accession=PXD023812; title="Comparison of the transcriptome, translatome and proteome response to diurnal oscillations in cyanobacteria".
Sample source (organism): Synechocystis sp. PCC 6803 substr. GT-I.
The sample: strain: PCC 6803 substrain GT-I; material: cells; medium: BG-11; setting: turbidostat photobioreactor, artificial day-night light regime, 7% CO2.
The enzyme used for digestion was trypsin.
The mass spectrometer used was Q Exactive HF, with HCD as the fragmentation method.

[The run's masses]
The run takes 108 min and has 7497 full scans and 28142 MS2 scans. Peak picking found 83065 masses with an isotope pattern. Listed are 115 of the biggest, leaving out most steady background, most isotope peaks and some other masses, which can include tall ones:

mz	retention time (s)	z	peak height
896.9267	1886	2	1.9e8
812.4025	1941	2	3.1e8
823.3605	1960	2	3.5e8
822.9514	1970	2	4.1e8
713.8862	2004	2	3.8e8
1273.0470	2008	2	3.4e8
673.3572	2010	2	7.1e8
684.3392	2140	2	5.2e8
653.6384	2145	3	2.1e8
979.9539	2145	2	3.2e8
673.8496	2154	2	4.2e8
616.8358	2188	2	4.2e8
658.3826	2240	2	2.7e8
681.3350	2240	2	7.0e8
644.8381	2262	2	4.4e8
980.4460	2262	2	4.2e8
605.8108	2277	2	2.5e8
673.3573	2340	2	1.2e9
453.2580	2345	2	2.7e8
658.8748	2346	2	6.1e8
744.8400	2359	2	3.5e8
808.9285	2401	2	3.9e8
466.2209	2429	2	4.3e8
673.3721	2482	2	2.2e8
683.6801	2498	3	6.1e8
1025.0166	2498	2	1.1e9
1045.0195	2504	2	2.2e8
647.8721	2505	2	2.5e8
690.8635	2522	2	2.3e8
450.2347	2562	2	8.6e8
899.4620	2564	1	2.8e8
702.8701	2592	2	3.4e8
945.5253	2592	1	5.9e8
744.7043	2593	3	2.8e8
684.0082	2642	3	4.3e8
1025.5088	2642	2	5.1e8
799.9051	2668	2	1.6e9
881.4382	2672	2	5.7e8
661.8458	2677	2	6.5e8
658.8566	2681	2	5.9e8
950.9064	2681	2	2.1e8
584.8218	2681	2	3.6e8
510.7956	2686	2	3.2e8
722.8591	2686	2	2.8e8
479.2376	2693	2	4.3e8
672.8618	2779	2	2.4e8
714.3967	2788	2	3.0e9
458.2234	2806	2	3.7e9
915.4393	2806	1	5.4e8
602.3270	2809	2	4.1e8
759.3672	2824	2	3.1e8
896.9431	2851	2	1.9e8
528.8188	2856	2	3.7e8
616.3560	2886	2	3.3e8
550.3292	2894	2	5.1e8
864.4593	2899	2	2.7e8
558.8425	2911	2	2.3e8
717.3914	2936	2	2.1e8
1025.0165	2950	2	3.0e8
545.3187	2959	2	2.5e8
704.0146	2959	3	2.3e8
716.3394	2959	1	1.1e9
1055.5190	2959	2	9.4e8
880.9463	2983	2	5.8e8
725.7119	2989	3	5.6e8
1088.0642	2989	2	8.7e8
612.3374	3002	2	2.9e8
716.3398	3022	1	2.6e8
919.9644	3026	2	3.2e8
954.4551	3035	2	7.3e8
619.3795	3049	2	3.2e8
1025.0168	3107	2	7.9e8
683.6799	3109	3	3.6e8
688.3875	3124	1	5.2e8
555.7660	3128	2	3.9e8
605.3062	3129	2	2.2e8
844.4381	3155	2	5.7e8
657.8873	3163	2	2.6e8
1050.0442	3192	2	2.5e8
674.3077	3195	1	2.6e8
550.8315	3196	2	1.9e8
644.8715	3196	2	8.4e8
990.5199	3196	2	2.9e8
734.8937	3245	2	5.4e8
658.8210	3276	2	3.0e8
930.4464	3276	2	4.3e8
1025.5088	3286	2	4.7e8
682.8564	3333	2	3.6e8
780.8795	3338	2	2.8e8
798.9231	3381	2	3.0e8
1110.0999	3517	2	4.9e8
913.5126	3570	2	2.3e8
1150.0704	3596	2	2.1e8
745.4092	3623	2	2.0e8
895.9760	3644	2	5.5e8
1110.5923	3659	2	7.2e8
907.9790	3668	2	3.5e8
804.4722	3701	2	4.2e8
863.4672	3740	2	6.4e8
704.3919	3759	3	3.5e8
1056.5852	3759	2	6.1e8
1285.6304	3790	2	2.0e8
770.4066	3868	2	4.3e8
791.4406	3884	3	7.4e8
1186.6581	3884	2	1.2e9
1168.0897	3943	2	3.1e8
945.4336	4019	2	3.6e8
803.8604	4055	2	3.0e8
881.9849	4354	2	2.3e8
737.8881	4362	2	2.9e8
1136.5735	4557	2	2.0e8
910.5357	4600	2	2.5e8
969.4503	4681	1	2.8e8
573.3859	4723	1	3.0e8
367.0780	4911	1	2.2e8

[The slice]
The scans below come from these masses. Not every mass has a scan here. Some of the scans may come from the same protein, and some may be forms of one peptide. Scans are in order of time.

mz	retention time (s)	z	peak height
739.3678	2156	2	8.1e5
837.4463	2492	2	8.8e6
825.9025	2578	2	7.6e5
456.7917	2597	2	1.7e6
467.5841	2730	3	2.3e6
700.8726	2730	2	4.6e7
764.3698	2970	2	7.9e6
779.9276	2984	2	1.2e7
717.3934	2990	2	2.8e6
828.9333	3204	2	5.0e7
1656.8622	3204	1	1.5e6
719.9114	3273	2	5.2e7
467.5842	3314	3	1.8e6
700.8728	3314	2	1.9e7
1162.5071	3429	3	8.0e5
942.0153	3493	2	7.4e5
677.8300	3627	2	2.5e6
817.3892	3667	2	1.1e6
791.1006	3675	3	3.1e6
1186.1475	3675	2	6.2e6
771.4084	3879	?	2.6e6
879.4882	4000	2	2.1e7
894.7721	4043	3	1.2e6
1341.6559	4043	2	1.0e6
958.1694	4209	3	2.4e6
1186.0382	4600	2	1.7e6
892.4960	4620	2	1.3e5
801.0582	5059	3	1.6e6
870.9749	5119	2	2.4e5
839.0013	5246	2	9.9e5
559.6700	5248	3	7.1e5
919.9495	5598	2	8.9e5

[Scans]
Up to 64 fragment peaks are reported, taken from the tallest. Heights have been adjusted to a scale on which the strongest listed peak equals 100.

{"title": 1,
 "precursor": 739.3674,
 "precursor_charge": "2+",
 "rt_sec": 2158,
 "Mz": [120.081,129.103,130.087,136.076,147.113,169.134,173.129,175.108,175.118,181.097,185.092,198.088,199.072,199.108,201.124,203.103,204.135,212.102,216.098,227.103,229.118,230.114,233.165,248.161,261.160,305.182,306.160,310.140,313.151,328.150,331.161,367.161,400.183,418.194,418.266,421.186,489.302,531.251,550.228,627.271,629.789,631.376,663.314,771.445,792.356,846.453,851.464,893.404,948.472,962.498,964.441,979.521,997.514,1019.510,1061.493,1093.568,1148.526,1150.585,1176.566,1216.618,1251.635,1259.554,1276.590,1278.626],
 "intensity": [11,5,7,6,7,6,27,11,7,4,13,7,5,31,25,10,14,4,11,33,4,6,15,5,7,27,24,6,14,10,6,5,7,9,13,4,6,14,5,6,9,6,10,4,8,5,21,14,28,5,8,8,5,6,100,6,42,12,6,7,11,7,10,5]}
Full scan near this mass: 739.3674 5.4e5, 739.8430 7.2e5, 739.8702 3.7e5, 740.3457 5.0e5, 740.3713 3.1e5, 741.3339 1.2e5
Best hit: (+26)-EATGNQGYNVITGK
Match confidence: 85%
Alternative assignments: none of these (prob. 15%)
Ion assignments:
129.103: y1-H2O
130.087: y1-NH3
136.076: imm. Y
147.113: y1
199.108: a2
204.135: y2
212.102: internal ATG-H2O
227.103: b2
230.114: internal ATG
305.182: y3
310.140: b3-H2O
328.150: b3
367.161: b4-H2O
418.266: y4
627.271: b6
631.376: y6
851.464: y8
962.498: y9-NH3
979.521: y9
1093.568: y10
1150.585: y11
1251.635: y12

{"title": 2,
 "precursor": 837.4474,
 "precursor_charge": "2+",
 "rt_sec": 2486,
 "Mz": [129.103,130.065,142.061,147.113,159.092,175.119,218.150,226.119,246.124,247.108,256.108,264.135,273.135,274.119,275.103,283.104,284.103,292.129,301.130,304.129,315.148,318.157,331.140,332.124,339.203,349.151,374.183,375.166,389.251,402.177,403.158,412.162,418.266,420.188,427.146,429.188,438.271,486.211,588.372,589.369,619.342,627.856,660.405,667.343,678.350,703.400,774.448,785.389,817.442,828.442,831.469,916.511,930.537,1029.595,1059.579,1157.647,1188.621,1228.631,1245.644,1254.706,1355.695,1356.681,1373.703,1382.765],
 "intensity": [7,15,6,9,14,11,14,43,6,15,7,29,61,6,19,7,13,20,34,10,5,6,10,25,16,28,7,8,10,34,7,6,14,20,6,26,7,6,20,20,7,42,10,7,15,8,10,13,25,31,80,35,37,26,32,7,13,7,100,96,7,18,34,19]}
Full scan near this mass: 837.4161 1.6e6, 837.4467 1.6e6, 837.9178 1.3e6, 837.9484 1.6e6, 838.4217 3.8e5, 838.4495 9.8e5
Best hit: QYGAPQIVNDGITVAK
Match confidence: 99%
Alternative assignments: none
Ion assignments:
129.103: y1-H2O
147.113: y1
218.150: y2
226.119: internal PQ
264.135: a2
274.119: b2-H2O
275.103: b2-NH3
292.129: b2
331.140: b3-H2O
332.124: b3-NH3
339.203: internal PQI
349.151: b3
402.177: b4-H2O
403.158: b4-NH3
418.266: y4
420.188: b4
438.271: internal PQIV
588.372: y6
619.342: y12-NH3 2+
627.856: y12 2+
667.343: internal PQIVND
703.400: y7
817.442: y8
828.442: parent-H2O 2+
916.511: y9
1029.595: y10
1157.647: y11
1254.706: y12
1382.765: y14
Likely co-fragmented peptide: NWQGEEVGNASLTLR (2+), giving y1 175.119, b2 301.130, y3 389.251, b3 429.188, b4 486.211, y5 589.369, y6 660.405, y7 774.448, y8 831.469, y9 930.537, y10 1059.579, y11 1188.621, y12 1245.644, y13 1373.703

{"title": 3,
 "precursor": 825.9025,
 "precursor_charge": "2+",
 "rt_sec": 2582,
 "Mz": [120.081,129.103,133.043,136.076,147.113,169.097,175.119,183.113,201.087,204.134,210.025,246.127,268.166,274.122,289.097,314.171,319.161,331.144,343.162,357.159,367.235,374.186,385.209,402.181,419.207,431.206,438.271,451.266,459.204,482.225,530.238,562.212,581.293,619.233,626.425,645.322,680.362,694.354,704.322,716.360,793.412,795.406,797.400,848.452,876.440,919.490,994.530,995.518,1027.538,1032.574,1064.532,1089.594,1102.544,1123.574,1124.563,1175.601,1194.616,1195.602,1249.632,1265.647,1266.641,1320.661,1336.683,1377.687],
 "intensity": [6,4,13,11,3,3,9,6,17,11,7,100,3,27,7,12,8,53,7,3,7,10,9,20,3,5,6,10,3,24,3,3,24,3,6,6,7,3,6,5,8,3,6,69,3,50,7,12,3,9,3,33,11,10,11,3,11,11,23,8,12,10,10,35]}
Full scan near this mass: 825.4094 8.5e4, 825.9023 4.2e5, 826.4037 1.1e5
Best hit: C(cam)IGAC(cam)GIAPAVVYDGK
Match confidence: 99%
Alternative assignments: none
Ion assignments:
129.103: y1-H2O
133.043: a1
136.076: imm. Y
147.113: y1
169.097: internal AP
204.134: y2
246.127: a2
268.166: internal PAV
274.122: b2
289.097: internal GAC(cam)
319.161: y3
331.144: b3
367.235: internal PAVV
374.186: a4
402.181: b4
482.225: y4
562.212: b5
581.293: y5
619.233: b6
645.322: internal PAVVYD
680.362: y6
848.452: y8
919.490: y9
1032.574: y10
1089.594: y11
1249.632: y12
1320.661: y13
1377.687: y14
Likely co-fragmented peptide: AEIAAAESLQTNLYR (2+), giving y1 175.119, b2 201.087, b3 314.171, b4 385.209, y3 451.266, y8 994.530, y9 1123.574, y10 1194.616, y11 1265.647, y12 1336.683

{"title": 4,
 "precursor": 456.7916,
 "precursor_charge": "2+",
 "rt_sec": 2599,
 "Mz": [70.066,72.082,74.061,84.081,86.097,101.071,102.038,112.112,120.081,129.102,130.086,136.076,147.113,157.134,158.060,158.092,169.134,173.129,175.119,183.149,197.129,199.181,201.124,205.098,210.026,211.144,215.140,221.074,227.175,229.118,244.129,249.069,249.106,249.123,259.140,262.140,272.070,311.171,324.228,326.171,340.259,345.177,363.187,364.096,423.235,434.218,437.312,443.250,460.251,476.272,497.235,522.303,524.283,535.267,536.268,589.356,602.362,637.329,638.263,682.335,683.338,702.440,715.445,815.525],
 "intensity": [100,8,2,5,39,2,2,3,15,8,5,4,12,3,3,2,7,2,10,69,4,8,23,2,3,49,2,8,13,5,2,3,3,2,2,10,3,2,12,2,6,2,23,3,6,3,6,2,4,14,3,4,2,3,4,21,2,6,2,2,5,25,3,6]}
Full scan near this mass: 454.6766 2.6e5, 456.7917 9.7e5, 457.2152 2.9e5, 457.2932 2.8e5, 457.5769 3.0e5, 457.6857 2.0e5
Best hit: PLILITDK
Match confidence: 99%
Alternative assignments: none
Ion assignments:
70.066: imm. P
74.061: imm. T
84.081: imm. K-NH3
86.097: imm. L/I
129.102: y1-H2O
130.086: y1-NH3
147.113: y1
183.149: a2
197.129: internal IT-H2O
199.181: internal LI-CO
211.144: b2
215.140: internal IT
227.175: internal LI
244.129: y2-H2O
262.140: y2
324.228: b3
340.259: internal LIL
345.177: y3-H2O
363.187: y3
437.312: b4
443.250: internal LITD
476.272: y4
589.356: y5
702.440: y6
815.525: y7

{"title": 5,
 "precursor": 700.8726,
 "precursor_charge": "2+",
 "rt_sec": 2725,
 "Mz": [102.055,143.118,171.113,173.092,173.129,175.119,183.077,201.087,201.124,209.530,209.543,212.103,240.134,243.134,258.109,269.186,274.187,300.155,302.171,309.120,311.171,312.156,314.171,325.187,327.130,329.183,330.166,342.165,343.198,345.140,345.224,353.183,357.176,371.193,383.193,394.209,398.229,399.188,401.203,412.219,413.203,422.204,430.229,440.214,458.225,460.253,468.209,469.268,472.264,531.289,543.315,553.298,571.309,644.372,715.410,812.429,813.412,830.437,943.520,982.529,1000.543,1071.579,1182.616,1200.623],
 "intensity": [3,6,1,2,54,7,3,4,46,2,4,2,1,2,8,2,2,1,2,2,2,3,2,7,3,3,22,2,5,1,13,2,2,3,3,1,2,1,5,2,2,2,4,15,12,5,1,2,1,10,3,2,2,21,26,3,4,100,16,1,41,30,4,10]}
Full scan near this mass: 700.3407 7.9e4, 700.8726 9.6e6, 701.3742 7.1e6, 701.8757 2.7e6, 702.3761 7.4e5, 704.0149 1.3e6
Best hit: SLEAGIN(deam)ALADAVR
Match confidence: 99%
Alternative assignments: none
Ion assignments:
102.055: imm. E
143.118: internal GI-CO
171.113: internal GI
173.092: internal EA-CO
173.129: a2
175.119: y1
183.077: internal EA-H2O
201.087: internal EA
201.124: b2
243.134: internal LE
258.109: internal EAG
274.187: y2
300.155: internal IN(deam)A
302.171: a3
312.156: b3-H2O
314.171: internal LEA
330.166: b3
345.224: y3
357.176: internal AGIN(deam)
371.193: internal LEAG
383.193: b4-H2O
401.203: b4
430.229: a5
440.214: b5-H2O
458.225: b5
460.253: y4
472.264: y9 2+
531.289: y5
543.315: a6
553.298: b6-H2O
571.309: b6
644.372: y6
715.410: y7
812.429: y8-H2O
813.412: y8-NH3
830.437: y8
943.520: y9
982.529: y10-H2O
1000.543: y10
1071.579: y11
1182.616: y12-H2O
1200.623: y12

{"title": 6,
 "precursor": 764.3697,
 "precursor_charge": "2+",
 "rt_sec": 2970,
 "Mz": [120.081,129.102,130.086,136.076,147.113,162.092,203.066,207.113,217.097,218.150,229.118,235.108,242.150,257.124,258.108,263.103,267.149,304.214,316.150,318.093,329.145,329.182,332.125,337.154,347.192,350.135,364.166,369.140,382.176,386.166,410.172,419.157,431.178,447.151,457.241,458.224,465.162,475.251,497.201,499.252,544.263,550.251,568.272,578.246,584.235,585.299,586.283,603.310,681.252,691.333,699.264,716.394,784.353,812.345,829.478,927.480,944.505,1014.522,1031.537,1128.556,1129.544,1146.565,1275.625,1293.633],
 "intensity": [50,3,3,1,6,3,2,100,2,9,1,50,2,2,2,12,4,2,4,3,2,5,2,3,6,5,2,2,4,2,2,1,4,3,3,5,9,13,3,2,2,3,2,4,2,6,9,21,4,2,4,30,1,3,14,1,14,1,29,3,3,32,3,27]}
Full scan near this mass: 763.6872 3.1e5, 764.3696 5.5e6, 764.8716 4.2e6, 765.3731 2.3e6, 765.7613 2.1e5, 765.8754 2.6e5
Best hit: SFFDSDIIQQEAK
Match confidence: 99%
Alternative assignments: none
Ion assignments:
120.081: imm. F
129.102: y1-H2O
130.086: y1-NH3
147.113: y1
203.066: internal DS
207.113: a2
217.097: b2-H2O
218.150: y2
229.118: internal DI
235.108: b2
242.150: internal IQ
257.124: internal QQ
258.108: internal QE
263.103: internal FD
316.150: internal SDI
318.093: internal DSD
329.145: internal QEA
329.182: y3-H2O
332.125: internal FDS-H2O
347.192: y3
350.135: internal FDS
364.166: b3-H2O
382.176: b3
386.166: internal QQE
410.172: internal FFD
431.178: internal DSDI
457.241: y4-H2O
458.224: y4-NH3
465.162: internal FDSD
475.251: y4
497.201: b4
499.252: internal IQQE
584.235: b5
585.299: y5-H2O
586.283: y5-NH3
603.310: y5
681.252: b6-H2O
699.264: b6
716.394: y6
784.353: a7
812.345: b7
829.478: y7
927.480: y8-NH3
944.505: y8
1031.537: y9
1128.556: y10-H2O
1129.544: y10-NH3
1146.565: y10
1275.625: y11-H2O
1293.633: y11

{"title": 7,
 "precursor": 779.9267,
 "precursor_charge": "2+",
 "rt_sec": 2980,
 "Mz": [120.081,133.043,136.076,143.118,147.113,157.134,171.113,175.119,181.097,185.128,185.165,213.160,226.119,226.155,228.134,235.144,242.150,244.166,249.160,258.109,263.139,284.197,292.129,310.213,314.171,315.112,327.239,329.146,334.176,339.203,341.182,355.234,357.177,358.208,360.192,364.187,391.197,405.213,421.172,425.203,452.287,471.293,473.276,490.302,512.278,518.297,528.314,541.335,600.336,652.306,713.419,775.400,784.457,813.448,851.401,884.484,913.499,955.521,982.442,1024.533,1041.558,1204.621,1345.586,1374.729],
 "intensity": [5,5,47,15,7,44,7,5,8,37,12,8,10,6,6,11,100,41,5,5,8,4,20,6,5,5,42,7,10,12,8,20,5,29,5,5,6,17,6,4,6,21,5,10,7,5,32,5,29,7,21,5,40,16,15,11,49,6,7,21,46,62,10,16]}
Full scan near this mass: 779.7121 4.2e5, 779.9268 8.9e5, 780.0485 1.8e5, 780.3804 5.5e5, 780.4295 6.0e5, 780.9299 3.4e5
Best hit: ALGLYQEAIELNPK
Match confidence: 99%
Alternative assignments: none
Ion assignments:
136.076: imm. Y
143.118: internal LG-CO
147.113: y1
157.134: a2
171.113: internal LG
185.128: b2
226.155: y2-H2O
228.134: internal LN
242.150: b3
244.166: y2
258.109: internal QE
284.197: internal LGL
292.129: internal YQ
314.171: internal EAI
327.239: a4
329.146: internal QEA
334.176: internal GLY
341.182: y3-NH3
355.234: b4
357.177: internal ELN
358.208: y3
405.213: internal LYQ
421.172: internal YQE
471.293: y4
490.302: a5
512.278: y9-H2O 2+
518.297: b5
600.336: y5
713.419: y6
775.400: b7
784.457: y7
913.499: y8
1024.533: y9-NH3
1041.558: y9
1204.621: y10
1374.729: y12

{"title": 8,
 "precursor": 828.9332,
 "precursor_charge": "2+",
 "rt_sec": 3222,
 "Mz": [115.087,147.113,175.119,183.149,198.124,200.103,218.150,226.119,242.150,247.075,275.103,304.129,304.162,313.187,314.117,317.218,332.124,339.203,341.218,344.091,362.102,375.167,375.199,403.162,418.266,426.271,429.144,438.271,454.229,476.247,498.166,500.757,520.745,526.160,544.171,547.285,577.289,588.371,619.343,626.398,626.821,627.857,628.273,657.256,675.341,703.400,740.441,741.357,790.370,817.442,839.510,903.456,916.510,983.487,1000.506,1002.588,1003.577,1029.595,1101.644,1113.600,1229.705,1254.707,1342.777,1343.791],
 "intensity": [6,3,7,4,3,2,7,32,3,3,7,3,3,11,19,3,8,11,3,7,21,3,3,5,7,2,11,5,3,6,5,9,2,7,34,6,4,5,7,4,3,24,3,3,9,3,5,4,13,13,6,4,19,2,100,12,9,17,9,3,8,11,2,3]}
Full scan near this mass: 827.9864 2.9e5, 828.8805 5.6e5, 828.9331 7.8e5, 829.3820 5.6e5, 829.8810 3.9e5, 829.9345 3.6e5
Compared with scan 2, this peptide measures about 17.03 Da lighter. The peaks in common include that scan's y4, y6, y7, y8, y9, y10, y12 and y12 2+. Moved by the same mass: scan 2's b2 to 275.103, b3 to 332.124, b4 to 403.162.
Best hit: (pyro)-QYGAPQIVNDGITVAK
Match confidence: 99%
Alternative assignments: none
Ion assignments:
147.113: y1
218.150: y2
226.119: internal GAP
275.103: b2
304.129: a3
314.117: b3-H2O
317.218: y3
332.124: b3
339.203: internal PQI
341.218: internal QIV
375.167: a4
403.162: b4
418.266: y4
438.271: internal PQIV
588.371: y6
619.343: y12-NH3 2+
627.857: y12 2+
628.273: b6
703.400: y7
741.357: b7
817.442: y8
916.510: y9
1029.595: y10
1254.707: y12
Likely co-fragmented peptide: IAQLQVYVNPIAVAR (2+), giving y1 175.119, b3 313.187, b4 426.271, y6 626.398, y7 740.441, y8 839.510, y10 1101.644, y11 1229.705, y12 1342.777

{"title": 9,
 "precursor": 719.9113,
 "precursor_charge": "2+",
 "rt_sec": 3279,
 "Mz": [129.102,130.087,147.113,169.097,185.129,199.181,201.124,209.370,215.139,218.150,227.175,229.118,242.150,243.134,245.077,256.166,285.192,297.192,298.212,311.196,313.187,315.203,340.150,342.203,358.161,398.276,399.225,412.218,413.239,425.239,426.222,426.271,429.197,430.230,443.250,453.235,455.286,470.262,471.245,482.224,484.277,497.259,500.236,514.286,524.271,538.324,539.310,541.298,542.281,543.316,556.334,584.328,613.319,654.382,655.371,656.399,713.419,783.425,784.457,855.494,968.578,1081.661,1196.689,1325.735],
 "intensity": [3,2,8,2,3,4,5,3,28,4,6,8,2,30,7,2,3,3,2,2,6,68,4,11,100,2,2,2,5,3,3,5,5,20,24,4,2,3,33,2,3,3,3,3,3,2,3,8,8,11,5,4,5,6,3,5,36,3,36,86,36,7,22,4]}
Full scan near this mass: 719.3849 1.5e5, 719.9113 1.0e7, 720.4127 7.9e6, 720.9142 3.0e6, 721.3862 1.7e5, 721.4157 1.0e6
Best hit: IEDLIAAGIIDPAK
Match confidence: 99%
Alternative assignments: none
Ion assignments:
129.102: y1-H2O
130.087: y1-NH3
147.113: y1
169.097: internal PA
185.129: internal IA
199.181: internal LI-CO
201.124: y2-NH3
215.139: a2
218.150: y2
227.175: internal LI
229.118: internal DL
242.150: internal AGI
243.134: b2
245.077: internal ED
256.166: internal IAA
297.192: y3-H2O
298.212: internal LIA
313.187: internal IAAG
315.203: y3
340.150: b3-H2O
342.203: internal DLI
358.161: b3
399.225: internal GIID
412.218: y4-H2O
413.239: internal DLIA
430.230: y4
443.250: a4
453.235: b4-H2O
471.245: b4
543.316: y5
556.334: a5
584.328: b5
655.371: b6
656.399: y6
713.419: y7
783.425: b8
784.457: y8
855.494: y9
968.578: y10
1081.661: y11
1196.689: y12
1325.735: y13

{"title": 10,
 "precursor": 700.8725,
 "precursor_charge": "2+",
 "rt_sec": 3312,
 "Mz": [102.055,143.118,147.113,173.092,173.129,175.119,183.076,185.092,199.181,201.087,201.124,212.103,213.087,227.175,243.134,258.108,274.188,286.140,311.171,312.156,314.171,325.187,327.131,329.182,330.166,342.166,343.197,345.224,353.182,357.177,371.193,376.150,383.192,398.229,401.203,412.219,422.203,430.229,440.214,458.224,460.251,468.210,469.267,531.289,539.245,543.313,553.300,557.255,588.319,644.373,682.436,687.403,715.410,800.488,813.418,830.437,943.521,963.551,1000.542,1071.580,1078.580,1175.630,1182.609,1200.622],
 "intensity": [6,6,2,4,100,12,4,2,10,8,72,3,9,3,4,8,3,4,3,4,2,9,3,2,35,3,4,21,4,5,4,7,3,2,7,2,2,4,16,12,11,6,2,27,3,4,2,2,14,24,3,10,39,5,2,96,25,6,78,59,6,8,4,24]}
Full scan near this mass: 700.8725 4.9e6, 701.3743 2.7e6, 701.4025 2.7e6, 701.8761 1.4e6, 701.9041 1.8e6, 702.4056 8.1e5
The same precursor as scan 5, but 10 min later. Shared peaks include scan 5's y5, y6, y7, y8, y9, y10, y11 and y12.
Best hit: SLEAGIN(deam)ALADAVR
Match confidence: 99%
Alternative assignments: none
Ion assignments:
102.055: imm. E
173.092: internal EA-CO
173.129: a2
175.119: y1
183.076: internal EA-H2O
201.087: internal EA
201.124: b2
243.134: internal LE
258.108: internal EAG
274.188: y2
286.140: internal GIN(deam)
312.156: b3-H2O
314.171: internal LEA
330.166: b3
345.224: y3
357.177: internal AGIN(deam)
371.193: internal LEAG
383.192: b4-H2O
401.203: b4
430.229: a5
440.214: b5-H2O
458.224: b5
460.251: y4
531.289: y5
553.300: b6-H2O
644.373: y6
715.410: y7
830.437: y8
943.521: y9
1000.542: y10
1071.580: y11
1182.609: y12-H2O
1200.622: y12

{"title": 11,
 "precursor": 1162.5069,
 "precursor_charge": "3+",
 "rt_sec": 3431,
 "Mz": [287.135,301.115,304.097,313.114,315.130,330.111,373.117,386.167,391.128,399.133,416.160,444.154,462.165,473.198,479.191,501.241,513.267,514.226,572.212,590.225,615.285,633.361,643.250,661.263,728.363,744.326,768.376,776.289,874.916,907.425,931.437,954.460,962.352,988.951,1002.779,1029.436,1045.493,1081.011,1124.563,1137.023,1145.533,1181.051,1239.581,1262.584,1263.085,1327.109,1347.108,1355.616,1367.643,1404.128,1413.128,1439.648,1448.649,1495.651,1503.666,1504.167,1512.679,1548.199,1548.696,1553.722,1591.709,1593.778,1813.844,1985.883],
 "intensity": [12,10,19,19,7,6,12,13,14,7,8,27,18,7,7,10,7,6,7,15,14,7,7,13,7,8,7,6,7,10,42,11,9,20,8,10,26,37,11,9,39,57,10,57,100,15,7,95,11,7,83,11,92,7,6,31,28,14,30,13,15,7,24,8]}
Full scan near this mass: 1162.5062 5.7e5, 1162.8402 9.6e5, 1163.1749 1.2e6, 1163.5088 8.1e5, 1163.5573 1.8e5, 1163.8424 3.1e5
Best hit: DGMSAQADGEYAEALDNYEEALRLEENPNDR
Match confidence: 99%
Alternative assignments: none
Ion assignments:
287.135: internal SAQ
304.097: b3
315.130: internal QAD
373.117: b4-H2O
386.167: internal AQAD
391.128: b4
444.154: b5-H2O
462.165: b5
501.241: y4
572.212: b6-H2O
590.225: b6
615.285: y5
643.250: b7-H2O
661.263: b7
728.363: y12 2+
744.326: y6
776.289: b8
931.437: y15 2+
962.352: b10
988.951: y16 2+
1045.493: y17 2+
1081.011: y18 2+
1137.023: y19-NH3 2+
1145.533: y19 2+
1181.051: y20 2+
1262.584: y21 2+
1263.085: y21 2+ 13C
1327.109: y22 2+
1347.108: y23-NH3 2+
1355.616: y23 2+
1404.128: y24-H2O 2+
1413.128: y24 2+
1439.648: y25-H2O 2+
1448.649: y25 2+
1503.666: y26-H2O 2+
1504.167: y26-NH3 2+
1512.679: y26 2+
1548.199: y27 2+
1548.696: y27 2+ 13C
1591.709: y28 2+

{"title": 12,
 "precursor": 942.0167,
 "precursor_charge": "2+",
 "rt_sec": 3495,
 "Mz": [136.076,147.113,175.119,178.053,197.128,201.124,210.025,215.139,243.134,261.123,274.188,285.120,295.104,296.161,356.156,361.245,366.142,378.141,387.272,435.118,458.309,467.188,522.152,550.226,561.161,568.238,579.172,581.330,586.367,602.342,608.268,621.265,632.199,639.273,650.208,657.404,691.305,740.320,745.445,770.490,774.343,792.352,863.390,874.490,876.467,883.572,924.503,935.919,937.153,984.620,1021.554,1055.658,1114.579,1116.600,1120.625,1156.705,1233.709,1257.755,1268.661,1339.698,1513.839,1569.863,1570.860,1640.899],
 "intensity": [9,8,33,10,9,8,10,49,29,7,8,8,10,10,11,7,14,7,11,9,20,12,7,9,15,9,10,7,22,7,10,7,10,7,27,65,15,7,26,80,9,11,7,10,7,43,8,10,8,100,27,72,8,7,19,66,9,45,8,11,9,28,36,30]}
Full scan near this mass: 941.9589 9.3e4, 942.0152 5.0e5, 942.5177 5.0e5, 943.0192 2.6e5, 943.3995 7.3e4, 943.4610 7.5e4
Best hit: EIAGD(-h2o)GTTTATIIAQALVR
Match confidence: 80%
Alternative assignments: EIAGDGT(-h2o)TTATIIAQALVR (prob. 5%); none of these (prob. 15%)
The fragments leave the site open.
Ion assignments, assuming the first:
175.119: y1
215.139: a2
243.134: b2
274.188: y2
296.161: b3-H2O
387.272: y3
458.309: y4
586.367: y5
608.268: b7-H2O
657.404: y6
770.490: y7
883.572: y8
984.620: y9
1055.658: y10
1156.705: y11
1257.755: y12
1569.863: y16
1570.860: y16 13C
1640.899: y17

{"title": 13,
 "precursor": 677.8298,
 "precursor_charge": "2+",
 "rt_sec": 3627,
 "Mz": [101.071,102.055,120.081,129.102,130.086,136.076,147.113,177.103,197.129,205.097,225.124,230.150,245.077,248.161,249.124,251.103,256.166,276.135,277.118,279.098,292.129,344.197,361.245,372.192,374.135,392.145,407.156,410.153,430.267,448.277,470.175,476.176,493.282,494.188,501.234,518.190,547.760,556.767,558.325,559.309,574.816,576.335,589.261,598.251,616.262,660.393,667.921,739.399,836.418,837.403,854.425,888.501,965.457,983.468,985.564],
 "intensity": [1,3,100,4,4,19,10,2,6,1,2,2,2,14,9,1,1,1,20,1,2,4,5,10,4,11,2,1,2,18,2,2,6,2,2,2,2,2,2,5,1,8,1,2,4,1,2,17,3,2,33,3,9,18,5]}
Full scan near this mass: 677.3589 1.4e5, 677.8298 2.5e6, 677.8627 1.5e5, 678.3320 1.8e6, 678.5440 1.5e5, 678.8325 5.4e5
Best hit: (pyro)-QLFEDYQSLTK
Match confidence: 99%
Alternative assignments: none
Ion assignments:
101.071: imm. Q
102.055: imm. E
120.081: imm. F
129.102: y1-H2O
130.086: y1-NH3
136.076: imm. Y
147.113: y1
197.129: a2
225.124: b2
230.150: y2-H2O
245.077: internal ED
248.161: y2
249.124: internal FE-CO
251.103: internal DY-CO
277.118: internal FE
279.098: internal DY
292.129: internal YQ
344.197: a3
361.245: y3
372.192: b3
374.135: internal FED-H2O
392.145: internal FED
407.156: internal DYQ
430.267: y4-H2O
448.277: y4
494.188: internal DYQS
501.234: b4
556.767: y9-H2O 2+
558.325: y5-H2O
559.309: y5-NH3
576.335: y5
598.251: b5-H2O
616.262: b5
739.399: y6
836.418: y7-H2O
837.403: y7-NH3
854.425: y7
965.457: y8-H2O
983.468: y8

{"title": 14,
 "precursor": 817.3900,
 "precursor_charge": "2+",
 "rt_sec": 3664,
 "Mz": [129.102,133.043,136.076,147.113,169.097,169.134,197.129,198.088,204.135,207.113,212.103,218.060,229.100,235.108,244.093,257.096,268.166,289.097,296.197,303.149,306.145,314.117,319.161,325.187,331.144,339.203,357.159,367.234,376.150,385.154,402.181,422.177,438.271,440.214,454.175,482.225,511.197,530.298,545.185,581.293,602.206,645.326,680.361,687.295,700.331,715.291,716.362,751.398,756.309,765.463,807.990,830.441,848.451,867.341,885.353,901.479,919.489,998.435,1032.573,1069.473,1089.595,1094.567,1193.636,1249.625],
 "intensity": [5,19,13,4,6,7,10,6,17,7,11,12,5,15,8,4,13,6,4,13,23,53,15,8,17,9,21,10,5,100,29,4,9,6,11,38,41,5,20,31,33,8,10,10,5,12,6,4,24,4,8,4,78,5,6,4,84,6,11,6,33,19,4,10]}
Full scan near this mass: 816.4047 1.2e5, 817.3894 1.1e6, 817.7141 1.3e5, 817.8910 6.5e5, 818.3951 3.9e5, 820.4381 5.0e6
Relative to scan 3, this peptide measures about 17.03 Da lighter. Shared peaks include that scan's y4, y5, y6, y8, y9, y10, y11 and y12. Shifted by that mass: that scan's b2 to 257.096, b3 to 314.117, b4 to 385.154, b5 to 545.185, b6 to 602.206.
Best hit: C(pyrocam)IGAC(cam)GIAPAVVYDGK
Match confidence: 75%
Alternative assignments: none of these (prob. 25%)
Ion assignments:
129.102: y1-H2O
133.043: imm. C(cam)
136.076: imm. Y
147.113: y1
169.097: internal AP
204.135: y2
218.060: internal C(cam)G
229.100: a2
257.096: b2
268.166: internal PAV
289.097: internal GAC(cam)
314.117: b3
319.161: y3
331.144: internal C(cam)GI
339.203: internal GIAP
357.159: a4
367.234: internal PAVV
385.154: b4
402.181: internal IGAC(cam)
482.225: y4
530.298: internal PAVVY
545.185: b5
581.293: y5
602.206: b6
645.326: internal PAVVYD
680.361: y6
687.295: a7
715.291: b7
751.398: y7
830.441: y8-H2O
848.451: y8
901.479: y9-H2O
919.489: y9
1032.573: y10
1089.595: y11
1249.625: y12

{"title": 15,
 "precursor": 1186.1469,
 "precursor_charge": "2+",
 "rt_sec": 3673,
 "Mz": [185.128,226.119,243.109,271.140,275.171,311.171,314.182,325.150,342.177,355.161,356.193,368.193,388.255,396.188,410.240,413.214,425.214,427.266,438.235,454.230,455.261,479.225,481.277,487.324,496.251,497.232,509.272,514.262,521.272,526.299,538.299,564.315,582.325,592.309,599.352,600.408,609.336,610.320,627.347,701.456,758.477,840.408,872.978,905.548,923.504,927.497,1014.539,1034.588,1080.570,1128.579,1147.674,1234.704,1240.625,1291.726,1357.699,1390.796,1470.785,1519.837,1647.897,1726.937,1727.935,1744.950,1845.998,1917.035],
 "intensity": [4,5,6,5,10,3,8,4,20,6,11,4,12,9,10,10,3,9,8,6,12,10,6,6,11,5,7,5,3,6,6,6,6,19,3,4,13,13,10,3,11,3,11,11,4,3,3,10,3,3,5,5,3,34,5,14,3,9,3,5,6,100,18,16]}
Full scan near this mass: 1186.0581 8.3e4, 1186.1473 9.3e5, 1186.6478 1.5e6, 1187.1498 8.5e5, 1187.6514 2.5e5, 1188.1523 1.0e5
Best hit: IAGNVATPQEVGSLEFGTLVLGAK
Match confidence: 99%
Alternative assignments: none
Ion assignments:
185.128: b2
226.119: internal PQ
243.109: internal AGN
271.140: internal GNV
275.171: y3
342.177: internal AGNV
355.161: internal PQE
356.193: b4
388.255: y4
427.266: a5
438.235: b5-NH3
454.230: internal PQEV
455.261: b5
487.324: y5
509.272: b6-NH3
526.299: b6
599.352: a7
600.408: y6
609.336: b7-H2O
610.320: b7-NH3
627.347: b7
701.456: y7
758.477: y8
872.978: y17 2+
905.548: y9
923.504: y18 2+
1034.588: y10
1080.570: b11
1147.674: y11
1234.704: y12
1291.726: y13
1390.796: y14
1519.837: y15
1647.897: y16
1726.937: y17-H2O
1727.935: y17-NH3
1744.950: y17
1845.998: y18
1917.035: y19

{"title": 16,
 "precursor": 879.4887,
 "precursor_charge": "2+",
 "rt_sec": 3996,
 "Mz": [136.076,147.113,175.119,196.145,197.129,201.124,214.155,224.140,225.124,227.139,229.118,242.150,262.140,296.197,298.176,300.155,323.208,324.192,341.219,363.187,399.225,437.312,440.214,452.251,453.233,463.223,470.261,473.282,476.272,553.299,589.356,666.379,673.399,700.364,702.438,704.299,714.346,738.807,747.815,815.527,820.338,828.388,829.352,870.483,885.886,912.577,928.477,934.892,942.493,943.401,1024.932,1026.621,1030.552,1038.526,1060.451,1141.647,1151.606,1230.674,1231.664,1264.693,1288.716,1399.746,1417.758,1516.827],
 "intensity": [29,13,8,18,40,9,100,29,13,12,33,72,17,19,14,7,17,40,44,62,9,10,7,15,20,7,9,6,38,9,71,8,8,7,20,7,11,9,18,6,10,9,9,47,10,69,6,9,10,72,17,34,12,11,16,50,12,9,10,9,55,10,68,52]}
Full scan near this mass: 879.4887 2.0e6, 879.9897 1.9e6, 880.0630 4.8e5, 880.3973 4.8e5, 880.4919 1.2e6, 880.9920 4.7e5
Relative to scan 4, this peptide measures about 845.39 Da heavier. The peaks in common include that scan's y1, y2, y3, y4, y5, y6 and y7.
Best hit: QLVEFDNPLILITDK
Match confidence: 99%
Alternative assignments: none
Ion assignments:
147.113: y1
201.124: internal VE-CO
214.155: a2
224.140: b2-H2O
225.124: b2-NH3
229.118: internal VE
242.150: b2
262.140: y2
323.208: b3-H2O
324.192: b3-NH3
341.219: b3
363.187: y3
437.312: internal PLIL
440.214: internal DNPL
452.251: b4-H2O
453.233: b4-NH3
470.261: b4
476.272: y4
589.356: y5
702.438: y6
714.346: b6-H2O
815.527: y7
828.388: b7-H2O
870.483: parent-H2O 2+
912.577: y8
1026.621: y9
1038.526: b9-H2O
1141.647: y10
1151.606: b10-H2O
1264.693: b11-H2O
1288.716: y11
1399.746: y12-H2O
1417.758: y12
1516.827: y13

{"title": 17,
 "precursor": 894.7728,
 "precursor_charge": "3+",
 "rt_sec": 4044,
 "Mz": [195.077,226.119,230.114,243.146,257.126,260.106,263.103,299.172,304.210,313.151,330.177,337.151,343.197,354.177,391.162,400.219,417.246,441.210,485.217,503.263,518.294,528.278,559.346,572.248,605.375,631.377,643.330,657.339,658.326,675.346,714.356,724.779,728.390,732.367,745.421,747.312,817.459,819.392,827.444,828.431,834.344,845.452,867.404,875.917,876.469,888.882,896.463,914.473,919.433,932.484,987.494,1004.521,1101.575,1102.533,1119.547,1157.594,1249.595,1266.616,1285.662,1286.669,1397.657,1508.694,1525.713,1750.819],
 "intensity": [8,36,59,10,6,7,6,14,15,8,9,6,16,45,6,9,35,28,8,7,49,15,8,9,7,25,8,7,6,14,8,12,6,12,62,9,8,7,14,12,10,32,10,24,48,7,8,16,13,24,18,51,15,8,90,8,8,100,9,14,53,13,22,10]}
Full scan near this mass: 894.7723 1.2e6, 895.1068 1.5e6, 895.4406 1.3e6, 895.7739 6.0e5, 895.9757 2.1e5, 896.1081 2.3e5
Best hit: TQLGQFGISPQQMFDQMNLTLER
Match confidence: 99%
Alternative assignments: none
Ion assignments:
226.119: internal PQ
230.114: b2
257.126: internal QQ
260.106: internal QM
263.103: internal FD
299.172: internal QLG
313.151: internal SPQ
343.197: b3
354.177: internal PQQ
391.162: internal FDQ
400.219: b4
417.246: y3
441.210: internal SPQQ
485.217: internal PQQM
518.294: y4
528.278: b5
631.377: y5
657.339: b6-H2O
658.326: b6-NH3
675.346: b6
714.356: b7-H2O
728.390: y6-NH3
732.367: b7
745.421: y6
747.312: internal PQQMFD
817.459: a8
827.444: b8-H2O
828.431: b8-NH3
845.452: b8
867.404: y14-NH3 2+
875.917: y14 2+
876.469: y7
914.473: b9-H2O
919.433: y15 2+
932.484: b9
987.494: y8-NH3
1004.521: y8
1119.547: y9
1157.594: b11
1249.595: y10-NH3
1266.616: y10
1285.662: b12
1286.669: b12 13C
1397.657: y11
1508.694: y12-NH3
1525.713: y12
1750.819: y14

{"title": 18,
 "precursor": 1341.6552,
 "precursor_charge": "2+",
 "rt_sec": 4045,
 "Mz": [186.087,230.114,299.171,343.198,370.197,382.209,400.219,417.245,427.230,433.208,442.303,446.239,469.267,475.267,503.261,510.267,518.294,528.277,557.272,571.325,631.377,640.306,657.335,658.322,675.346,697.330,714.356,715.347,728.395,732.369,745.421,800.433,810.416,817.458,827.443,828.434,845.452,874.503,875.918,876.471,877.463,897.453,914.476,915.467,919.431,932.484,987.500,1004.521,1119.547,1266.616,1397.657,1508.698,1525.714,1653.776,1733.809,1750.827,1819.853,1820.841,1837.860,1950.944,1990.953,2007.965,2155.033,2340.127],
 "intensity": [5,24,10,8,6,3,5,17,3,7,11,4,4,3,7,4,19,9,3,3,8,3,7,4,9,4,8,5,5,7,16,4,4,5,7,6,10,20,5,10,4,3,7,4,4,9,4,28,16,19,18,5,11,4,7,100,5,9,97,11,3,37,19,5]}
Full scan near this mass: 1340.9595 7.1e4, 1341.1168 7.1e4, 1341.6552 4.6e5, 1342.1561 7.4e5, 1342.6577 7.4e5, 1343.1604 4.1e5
The same neutral mass as scan 17, in a different charge state and at about the same time. Recurring here: that scan's y8, y9, y10, y11, y12, y14, y14 2+ and y15 2+.
Best hit: TQLGQFGISPQQMFDQMNLTLER
Match confidence: 99%
Alternative assignments: none
Ion assignments:
186.087: internal GQ
230.114: b2
299.171: internal QLG
343.198: b3
382.209: b4-H2O
400.219: b4
417.245: y3
427.230: internal QLGQ
446.239: internal LGQF
510.267: b5-H2O
518.294: y4
528.277: b5
631.377: y5
657.335: b6-H2O
658.322: b6-NH3
675.346: b6
714.356: b7-H2O
715.347: b7-NH3
728.395: y6-NH3
732.369: b7
745.421: y6
817.458: a8
827.443: b8-H2O
828.434: b8-NH3
845.452: b8
875.918: y14 2+
914.476: b9-H2O
915.467: b9-NH3
919.431: y15 2+
932.484: b9
987.500: y8-NH3
1004.521: y8
1119.547: y9
1266.616: y10
1397.657: y11
1508.698: y12-NH3
1525.714: y12
1653.776: y13
1733.809: y14-NH3
1750.827: y14
1819.853: y15-H2O
1820.841: y15-NH3
1837.860: y15
1950.944: y16
1990.953: y17-NH3
2007.965: y17
2155.033: y18
2340.127: y20

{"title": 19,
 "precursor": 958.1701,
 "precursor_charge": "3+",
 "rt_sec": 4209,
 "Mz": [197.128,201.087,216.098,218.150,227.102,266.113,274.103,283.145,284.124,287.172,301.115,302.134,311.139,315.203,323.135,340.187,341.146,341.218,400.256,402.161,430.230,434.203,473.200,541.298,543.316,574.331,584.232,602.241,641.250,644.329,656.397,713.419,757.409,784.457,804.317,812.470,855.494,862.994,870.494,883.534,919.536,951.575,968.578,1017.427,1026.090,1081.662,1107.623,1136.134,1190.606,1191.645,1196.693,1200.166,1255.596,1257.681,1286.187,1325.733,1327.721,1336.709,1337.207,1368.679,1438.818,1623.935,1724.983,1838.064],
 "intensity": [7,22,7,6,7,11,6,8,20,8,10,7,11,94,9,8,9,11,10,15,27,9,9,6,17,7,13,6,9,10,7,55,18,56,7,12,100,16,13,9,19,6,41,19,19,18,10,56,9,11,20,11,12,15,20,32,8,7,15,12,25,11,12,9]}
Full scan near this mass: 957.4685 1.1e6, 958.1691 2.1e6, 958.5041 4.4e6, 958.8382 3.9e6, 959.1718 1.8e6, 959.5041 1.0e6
Against scan 9, this peptide measures about 1433.68 Da heavier. Recurring here: scan 9's y6, y7, y8, y9, y10, y11, y12 and y13.
Best hit: EATGN(deam)QGYNVITGKIEDLIAAGIIDPAK
Match confidence: 75%
Alternative assignments: EATGNQ(deam)GYNVITGKIEDLIAAGIIDPAK (prob. 25%)
The fragments leave the site open.
Ion assignments, assuming the first:
201.087: b2
218.150: y2
274.103: internal TGN(deam)
284.124: b3-H2O
287.172: internal TGK
301.115: internal GN(deam)Q
302.134: b3
315.203: y3
341.146: b4-H2O
400.256: internal ITGK
402.161: internal TGN(deam)Q
430.230: y4
434.203: internal GYNV
543.316: y5
584.232: b6-H2O
602.241: b6
641.250: b7-H2O
656.397: y6
713.419: y7
784.457: y8
804.317: b8-H2O
812.470: y16 2+
855.494: y9
862.994: y17 2+
919.536: y18 2+
968.578: y10
1017.427: b10-H2O
1026.090: y20 2+
1081.662: y11
1107.623: y21 2+
1136.134: y22 2+
1191.645: y23-NH3 2+
1196.693: y12
1200.166: y23 2+
1257.681: y24 2+
1286.187: y25 2+
1325.733: y13
1336.709: y26 2+
1337.207: y26 2+ 13C
1438.818: y14
1623.935: y16
1724.983: y17
1838.064: y18

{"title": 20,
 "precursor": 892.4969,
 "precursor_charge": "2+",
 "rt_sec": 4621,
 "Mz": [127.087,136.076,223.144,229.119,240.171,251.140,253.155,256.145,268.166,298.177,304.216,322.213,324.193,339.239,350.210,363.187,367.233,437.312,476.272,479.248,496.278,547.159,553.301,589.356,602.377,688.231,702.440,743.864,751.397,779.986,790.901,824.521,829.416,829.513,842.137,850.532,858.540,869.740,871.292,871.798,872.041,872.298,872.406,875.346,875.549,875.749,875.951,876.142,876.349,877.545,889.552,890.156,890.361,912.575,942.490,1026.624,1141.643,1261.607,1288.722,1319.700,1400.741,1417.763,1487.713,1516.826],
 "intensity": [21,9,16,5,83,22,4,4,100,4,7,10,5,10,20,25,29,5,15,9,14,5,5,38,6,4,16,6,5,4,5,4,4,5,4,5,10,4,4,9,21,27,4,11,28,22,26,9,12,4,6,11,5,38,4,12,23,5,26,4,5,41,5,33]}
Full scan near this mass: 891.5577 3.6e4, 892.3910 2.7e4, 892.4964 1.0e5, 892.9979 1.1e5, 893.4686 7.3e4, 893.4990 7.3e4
Against scan 16, this peptide measures about 26.02 Da heavier. Shared peaks include scan 16's y5, y6, y8, y9, y10, y11, y12 and y13. Moved by the same mass: that scan's b2 to 268.166, b3 to 367.233, b4 to 496.278.
Best hit: (+26)-QLVEFDNPLILITDK
Match confidence: 70%
Alternative assignments: none of these (prob. 30%)
Ion assignments:
127.087: a1
229.119: internal VE
240.171: a2
251.140: b2-NH3
268.166: b2
339.239: a3
350.210: b3-NH3
363.187: y3
367.233: b3
437.312: internal PLIL
476.272: y4
479.248: b4-NH3
496.278: b4
589.356: y5
702.440: y6
872.406: b7
912.575: y8
1026.624: y9
1141.643: y10
1288.722: y11
1400.741: y12-NH3
1417.763: y12
1516.826: y13

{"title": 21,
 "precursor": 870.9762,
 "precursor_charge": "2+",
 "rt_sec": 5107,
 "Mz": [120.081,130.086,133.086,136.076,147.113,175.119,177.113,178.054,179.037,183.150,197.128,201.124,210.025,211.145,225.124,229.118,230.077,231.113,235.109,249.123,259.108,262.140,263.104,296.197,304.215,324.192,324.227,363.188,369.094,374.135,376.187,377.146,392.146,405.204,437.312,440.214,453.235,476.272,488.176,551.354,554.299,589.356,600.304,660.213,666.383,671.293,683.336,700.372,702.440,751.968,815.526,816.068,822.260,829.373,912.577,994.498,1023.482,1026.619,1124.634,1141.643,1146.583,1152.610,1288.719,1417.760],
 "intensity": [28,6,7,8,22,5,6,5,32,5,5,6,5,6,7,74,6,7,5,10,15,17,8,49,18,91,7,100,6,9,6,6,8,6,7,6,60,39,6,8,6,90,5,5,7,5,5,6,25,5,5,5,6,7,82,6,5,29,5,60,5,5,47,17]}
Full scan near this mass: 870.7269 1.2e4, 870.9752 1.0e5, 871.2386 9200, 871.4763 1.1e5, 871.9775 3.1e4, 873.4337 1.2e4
Compared with scan 16, this peptide measures about 17.03 Da lighter. The peaks in common include that scan's y5, y6, y7, y8, y9, y10, y11 and y12. Shifted by that mass: that scan's b2 to 225.124, b3 to 324.192, b4 to 453.235.
Best hit: (pyro)-QLVEFDNPLILITDK
Match confidence: 99%
Alternative assignments: none
Ion assignments:
120.081: imm. F
130.086: y1-NH3
147.113: y1
183.150: internal PL-CO
197.128: a2
201.124: internal VE-CO
211.145: internal PL
225.124: b2
229.118: internal VE
230.077: internal DN
235.109: internal FD-CO
262.140: y2
263.104: internal FD
296.197: a3
324.192: b3
324.227: internal PLI
363.188: y3
374.135: internal EFD-H2O
376.187: internal VEF
377.146: internal FDN
392.146: internal EFD
437.312: internal PLIL
440.214: internal DNPL
453.235: b4
476.272: y4
589.356: y5
600.304: b5
700.372: y12-H2O 2+
702.440: y6
815.526: y7
829.373: b7
912.577: y8
1026.619: y9
1141.643: y10
1288.719: y11
1417.760: y12

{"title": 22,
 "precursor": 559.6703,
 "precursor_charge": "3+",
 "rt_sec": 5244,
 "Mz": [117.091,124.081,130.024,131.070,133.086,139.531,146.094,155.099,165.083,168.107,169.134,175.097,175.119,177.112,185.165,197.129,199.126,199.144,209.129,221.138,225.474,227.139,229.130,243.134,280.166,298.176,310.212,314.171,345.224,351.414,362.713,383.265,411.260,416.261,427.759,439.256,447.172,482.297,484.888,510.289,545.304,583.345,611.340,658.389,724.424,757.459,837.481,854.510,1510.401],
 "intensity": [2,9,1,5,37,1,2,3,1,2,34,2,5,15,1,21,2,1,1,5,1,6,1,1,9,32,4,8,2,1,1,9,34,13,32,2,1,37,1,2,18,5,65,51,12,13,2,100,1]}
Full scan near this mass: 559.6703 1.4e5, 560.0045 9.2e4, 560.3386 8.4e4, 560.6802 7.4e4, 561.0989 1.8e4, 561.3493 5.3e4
Best hit: (+26)-ISAIAELVPVLEAVAR
Match confidence: 90%
Alternative assignments: none
Ion assignments:
169.134: internal VP-CO
175.119: y1
197.129: internal VP
199.144: a2
209.129: b2-H2O
227.139: b2
229.130: y2-NH3
243.134: internal EL
280.166: b3-H2O
298.176: b3
310.212: internal LVP
314.171: internal IAE
345.224: y3
383.265: a4
411.260: b4
416.261: y4
427.759: y8 2+
439.256: internal ELVP
482.297: b5
510.289: internal PVLEA
545.304: y5
583.345: a6
611.340: b6
658.389: y6
724.424: b7
757.459: y7
837.481: y8-NH3
854.510: y8

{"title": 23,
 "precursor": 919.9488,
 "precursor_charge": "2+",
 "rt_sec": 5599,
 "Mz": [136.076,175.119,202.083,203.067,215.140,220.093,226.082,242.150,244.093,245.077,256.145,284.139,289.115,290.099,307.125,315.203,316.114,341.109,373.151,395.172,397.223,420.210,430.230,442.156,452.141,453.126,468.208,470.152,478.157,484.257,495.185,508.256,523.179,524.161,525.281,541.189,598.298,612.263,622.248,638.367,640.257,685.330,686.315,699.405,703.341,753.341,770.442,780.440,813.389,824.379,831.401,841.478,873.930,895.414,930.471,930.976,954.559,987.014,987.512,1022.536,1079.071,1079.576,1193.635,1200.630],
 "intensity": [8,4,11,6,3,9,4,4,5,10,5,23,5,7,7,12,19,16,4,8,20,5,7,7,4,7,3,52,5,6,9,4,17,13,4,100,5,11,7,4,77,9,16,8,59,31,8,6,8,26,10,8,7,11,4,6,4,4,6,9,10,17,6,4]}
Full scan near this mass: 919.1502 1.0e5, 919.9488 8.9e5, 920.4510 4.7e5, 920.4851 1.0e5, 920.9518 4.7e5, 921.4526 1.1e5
Best hit: (pyro)-QNDEAVLAAIQPWLSNS
Match confidence: 99%
Alternative assignments: none
Ion assignments:
202.083: y2-H2O
203.067: y2-NH3
220.093: y2
226.082: b2
242.150: internal IQ
245.077: internal DE
256.145: internal PW-CO
284.139: internal PW
289.115: y3-H2O
290.099: y3-NH3
307.125: y3
316.114: internal DEA
341.109: b3
397.223: internal PWL
420.210: y4
442.156: a4
452.141: b4-H2O
453.126: b4-NH3
470.152: b4
484.257: internal PWLS
523.179: b5-H2O
524.161: b5-NH3
525.281: internal IQPW
541.189: b5
598.298: internal PWLSN
612.263: a6
622.248: b6-H2O
640.257: b6
685.330: y6-H2O
686.315: y6-NH3
703.341: y6
753.341: b7
813.389: y7-H2O
824.379: b8
831.401: y7
895.414: b9

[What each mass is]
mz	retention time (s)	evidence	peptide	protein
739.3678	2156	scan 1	(+26)-EATGNQGYNVITGK	groEL2
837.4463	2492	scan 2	QYGAPQIVNDGITVAK	groEL2
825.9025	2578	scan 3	C(cam)IGAC(cam)GIAPAVVYDGK	Potential NAD-reducing hydrogenase subunit (P74025)
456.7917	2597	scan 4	PLILITDK	groEL2
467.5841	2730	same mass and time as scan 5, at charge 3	SLEAGIN(deam)ALADAVR	groEL2
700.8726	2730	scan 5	SLEAGIN(deam)ALADAVR	groEL2
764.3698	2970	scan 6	SFFDSDIIQQEAK	Slr1915 protein (P73113)
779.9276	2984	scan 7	ALGLYQEAIELNPK	ycf3
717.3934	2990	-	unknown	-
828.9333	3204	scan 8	(pyro)-QYGAPQIVNDGITVAK	groEL2
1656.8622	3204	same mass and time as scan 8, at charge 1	(pyro)-QYGAPQIVNDGITVAK	groEL2
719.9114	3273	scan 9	IEDLIAAGIIDPAK	groEL2
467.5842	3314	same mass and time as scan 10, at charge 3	SLEAGIN(deam)ALADAVR	groEL2
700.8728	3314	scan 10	SLEAGIN(deam)ALADAVR	groEL2
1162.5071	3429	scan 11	DGMSAQADGEYAEALDNYEEALRLEENPNDR	ycf3
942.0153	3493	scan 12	EIAGD(-h2o)GTTTATIIAQALVR (site uncertain)	groEL2
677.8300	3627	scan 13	(pyro)-QLFEDYQSLTK	Slr1915 protein (P73113)
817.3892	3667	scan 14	C(pyrocam)IGAC(cam)GIAPAVVYDGK (uncertain)	Potential NAD-reducing hydrogenase subunit (P74025), if the peptide is right
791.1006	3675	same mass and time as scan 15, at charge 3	IAGNVATPQEVGSLEFGTLVLGAK	icfA
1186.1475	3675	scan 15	IAGNVATPQEVGSLEFGTLVLGAK	icfA
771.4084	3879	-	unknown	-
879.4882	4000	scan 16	QLVEFDNPLILITDK	groEL2
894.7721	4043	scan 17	TQLGQFGISPQQMFDQMNLTLER	Slr1915 protein (P73113)
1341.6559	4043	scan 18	TQLGQFGISPQQMFDQMNLTLER	Slr1915 protein (P73113)
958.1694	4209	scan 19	EATGN(deam)QGYNVITGKIEDLIAAGIIDPAK (site uncertain)	groEL2
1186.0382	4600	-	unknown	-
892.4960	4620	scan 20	(+26)-QLVEFDNPLILITDK (uncertain)	groEL2, if the peptide is right
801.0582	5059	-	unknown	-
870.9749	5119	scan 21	(pyro)-QLVEFDNPLILITDK	groEL2
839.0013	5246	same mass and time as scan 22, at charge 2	(+26)-ISAIAELVPVLEAVAR	groEL2
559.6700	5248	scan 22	(+26)-ISAIAELVPVLEAVAR	groEL2
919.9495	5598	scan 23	(pyro)-QNDEAVLAAIQPWLSNS	Potential NAD-reducing hydrogenase subunit (P74025)

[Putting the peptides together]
- Scans 1, 2, 4, 5, 8, 9, 10, 12, 16, 19, 21 and 22: 9 peptides of Chaperonin GroEL 2 (groEL2, P22034). These scans cover residues 14-27, 42-57, 82-100, 209-223, 225-240 and 473-500 of its 552 residues. Scan 20 may belong here too.
- Scans 3 and 23: 2 peptides of Potential NAD-reducing hydrogenase subunit (sll1220, P74025). These scans cover residues 137-152 and 157-173 of its 173 residues. Scan 14 may belong here too.
- Scans 6, 13, 17 and 18: 3 peptides of Slr1915 protein (slr1915, P73113). These scans cover residues 2-25 and 76-98 of its 104 residues.
- Scans 7 and 11: 2 peptides of Photosystem I assembly protein Ycf3 (ycf3, P74063). These scans cover residues 41-71 and 91-104 of its 173 residues.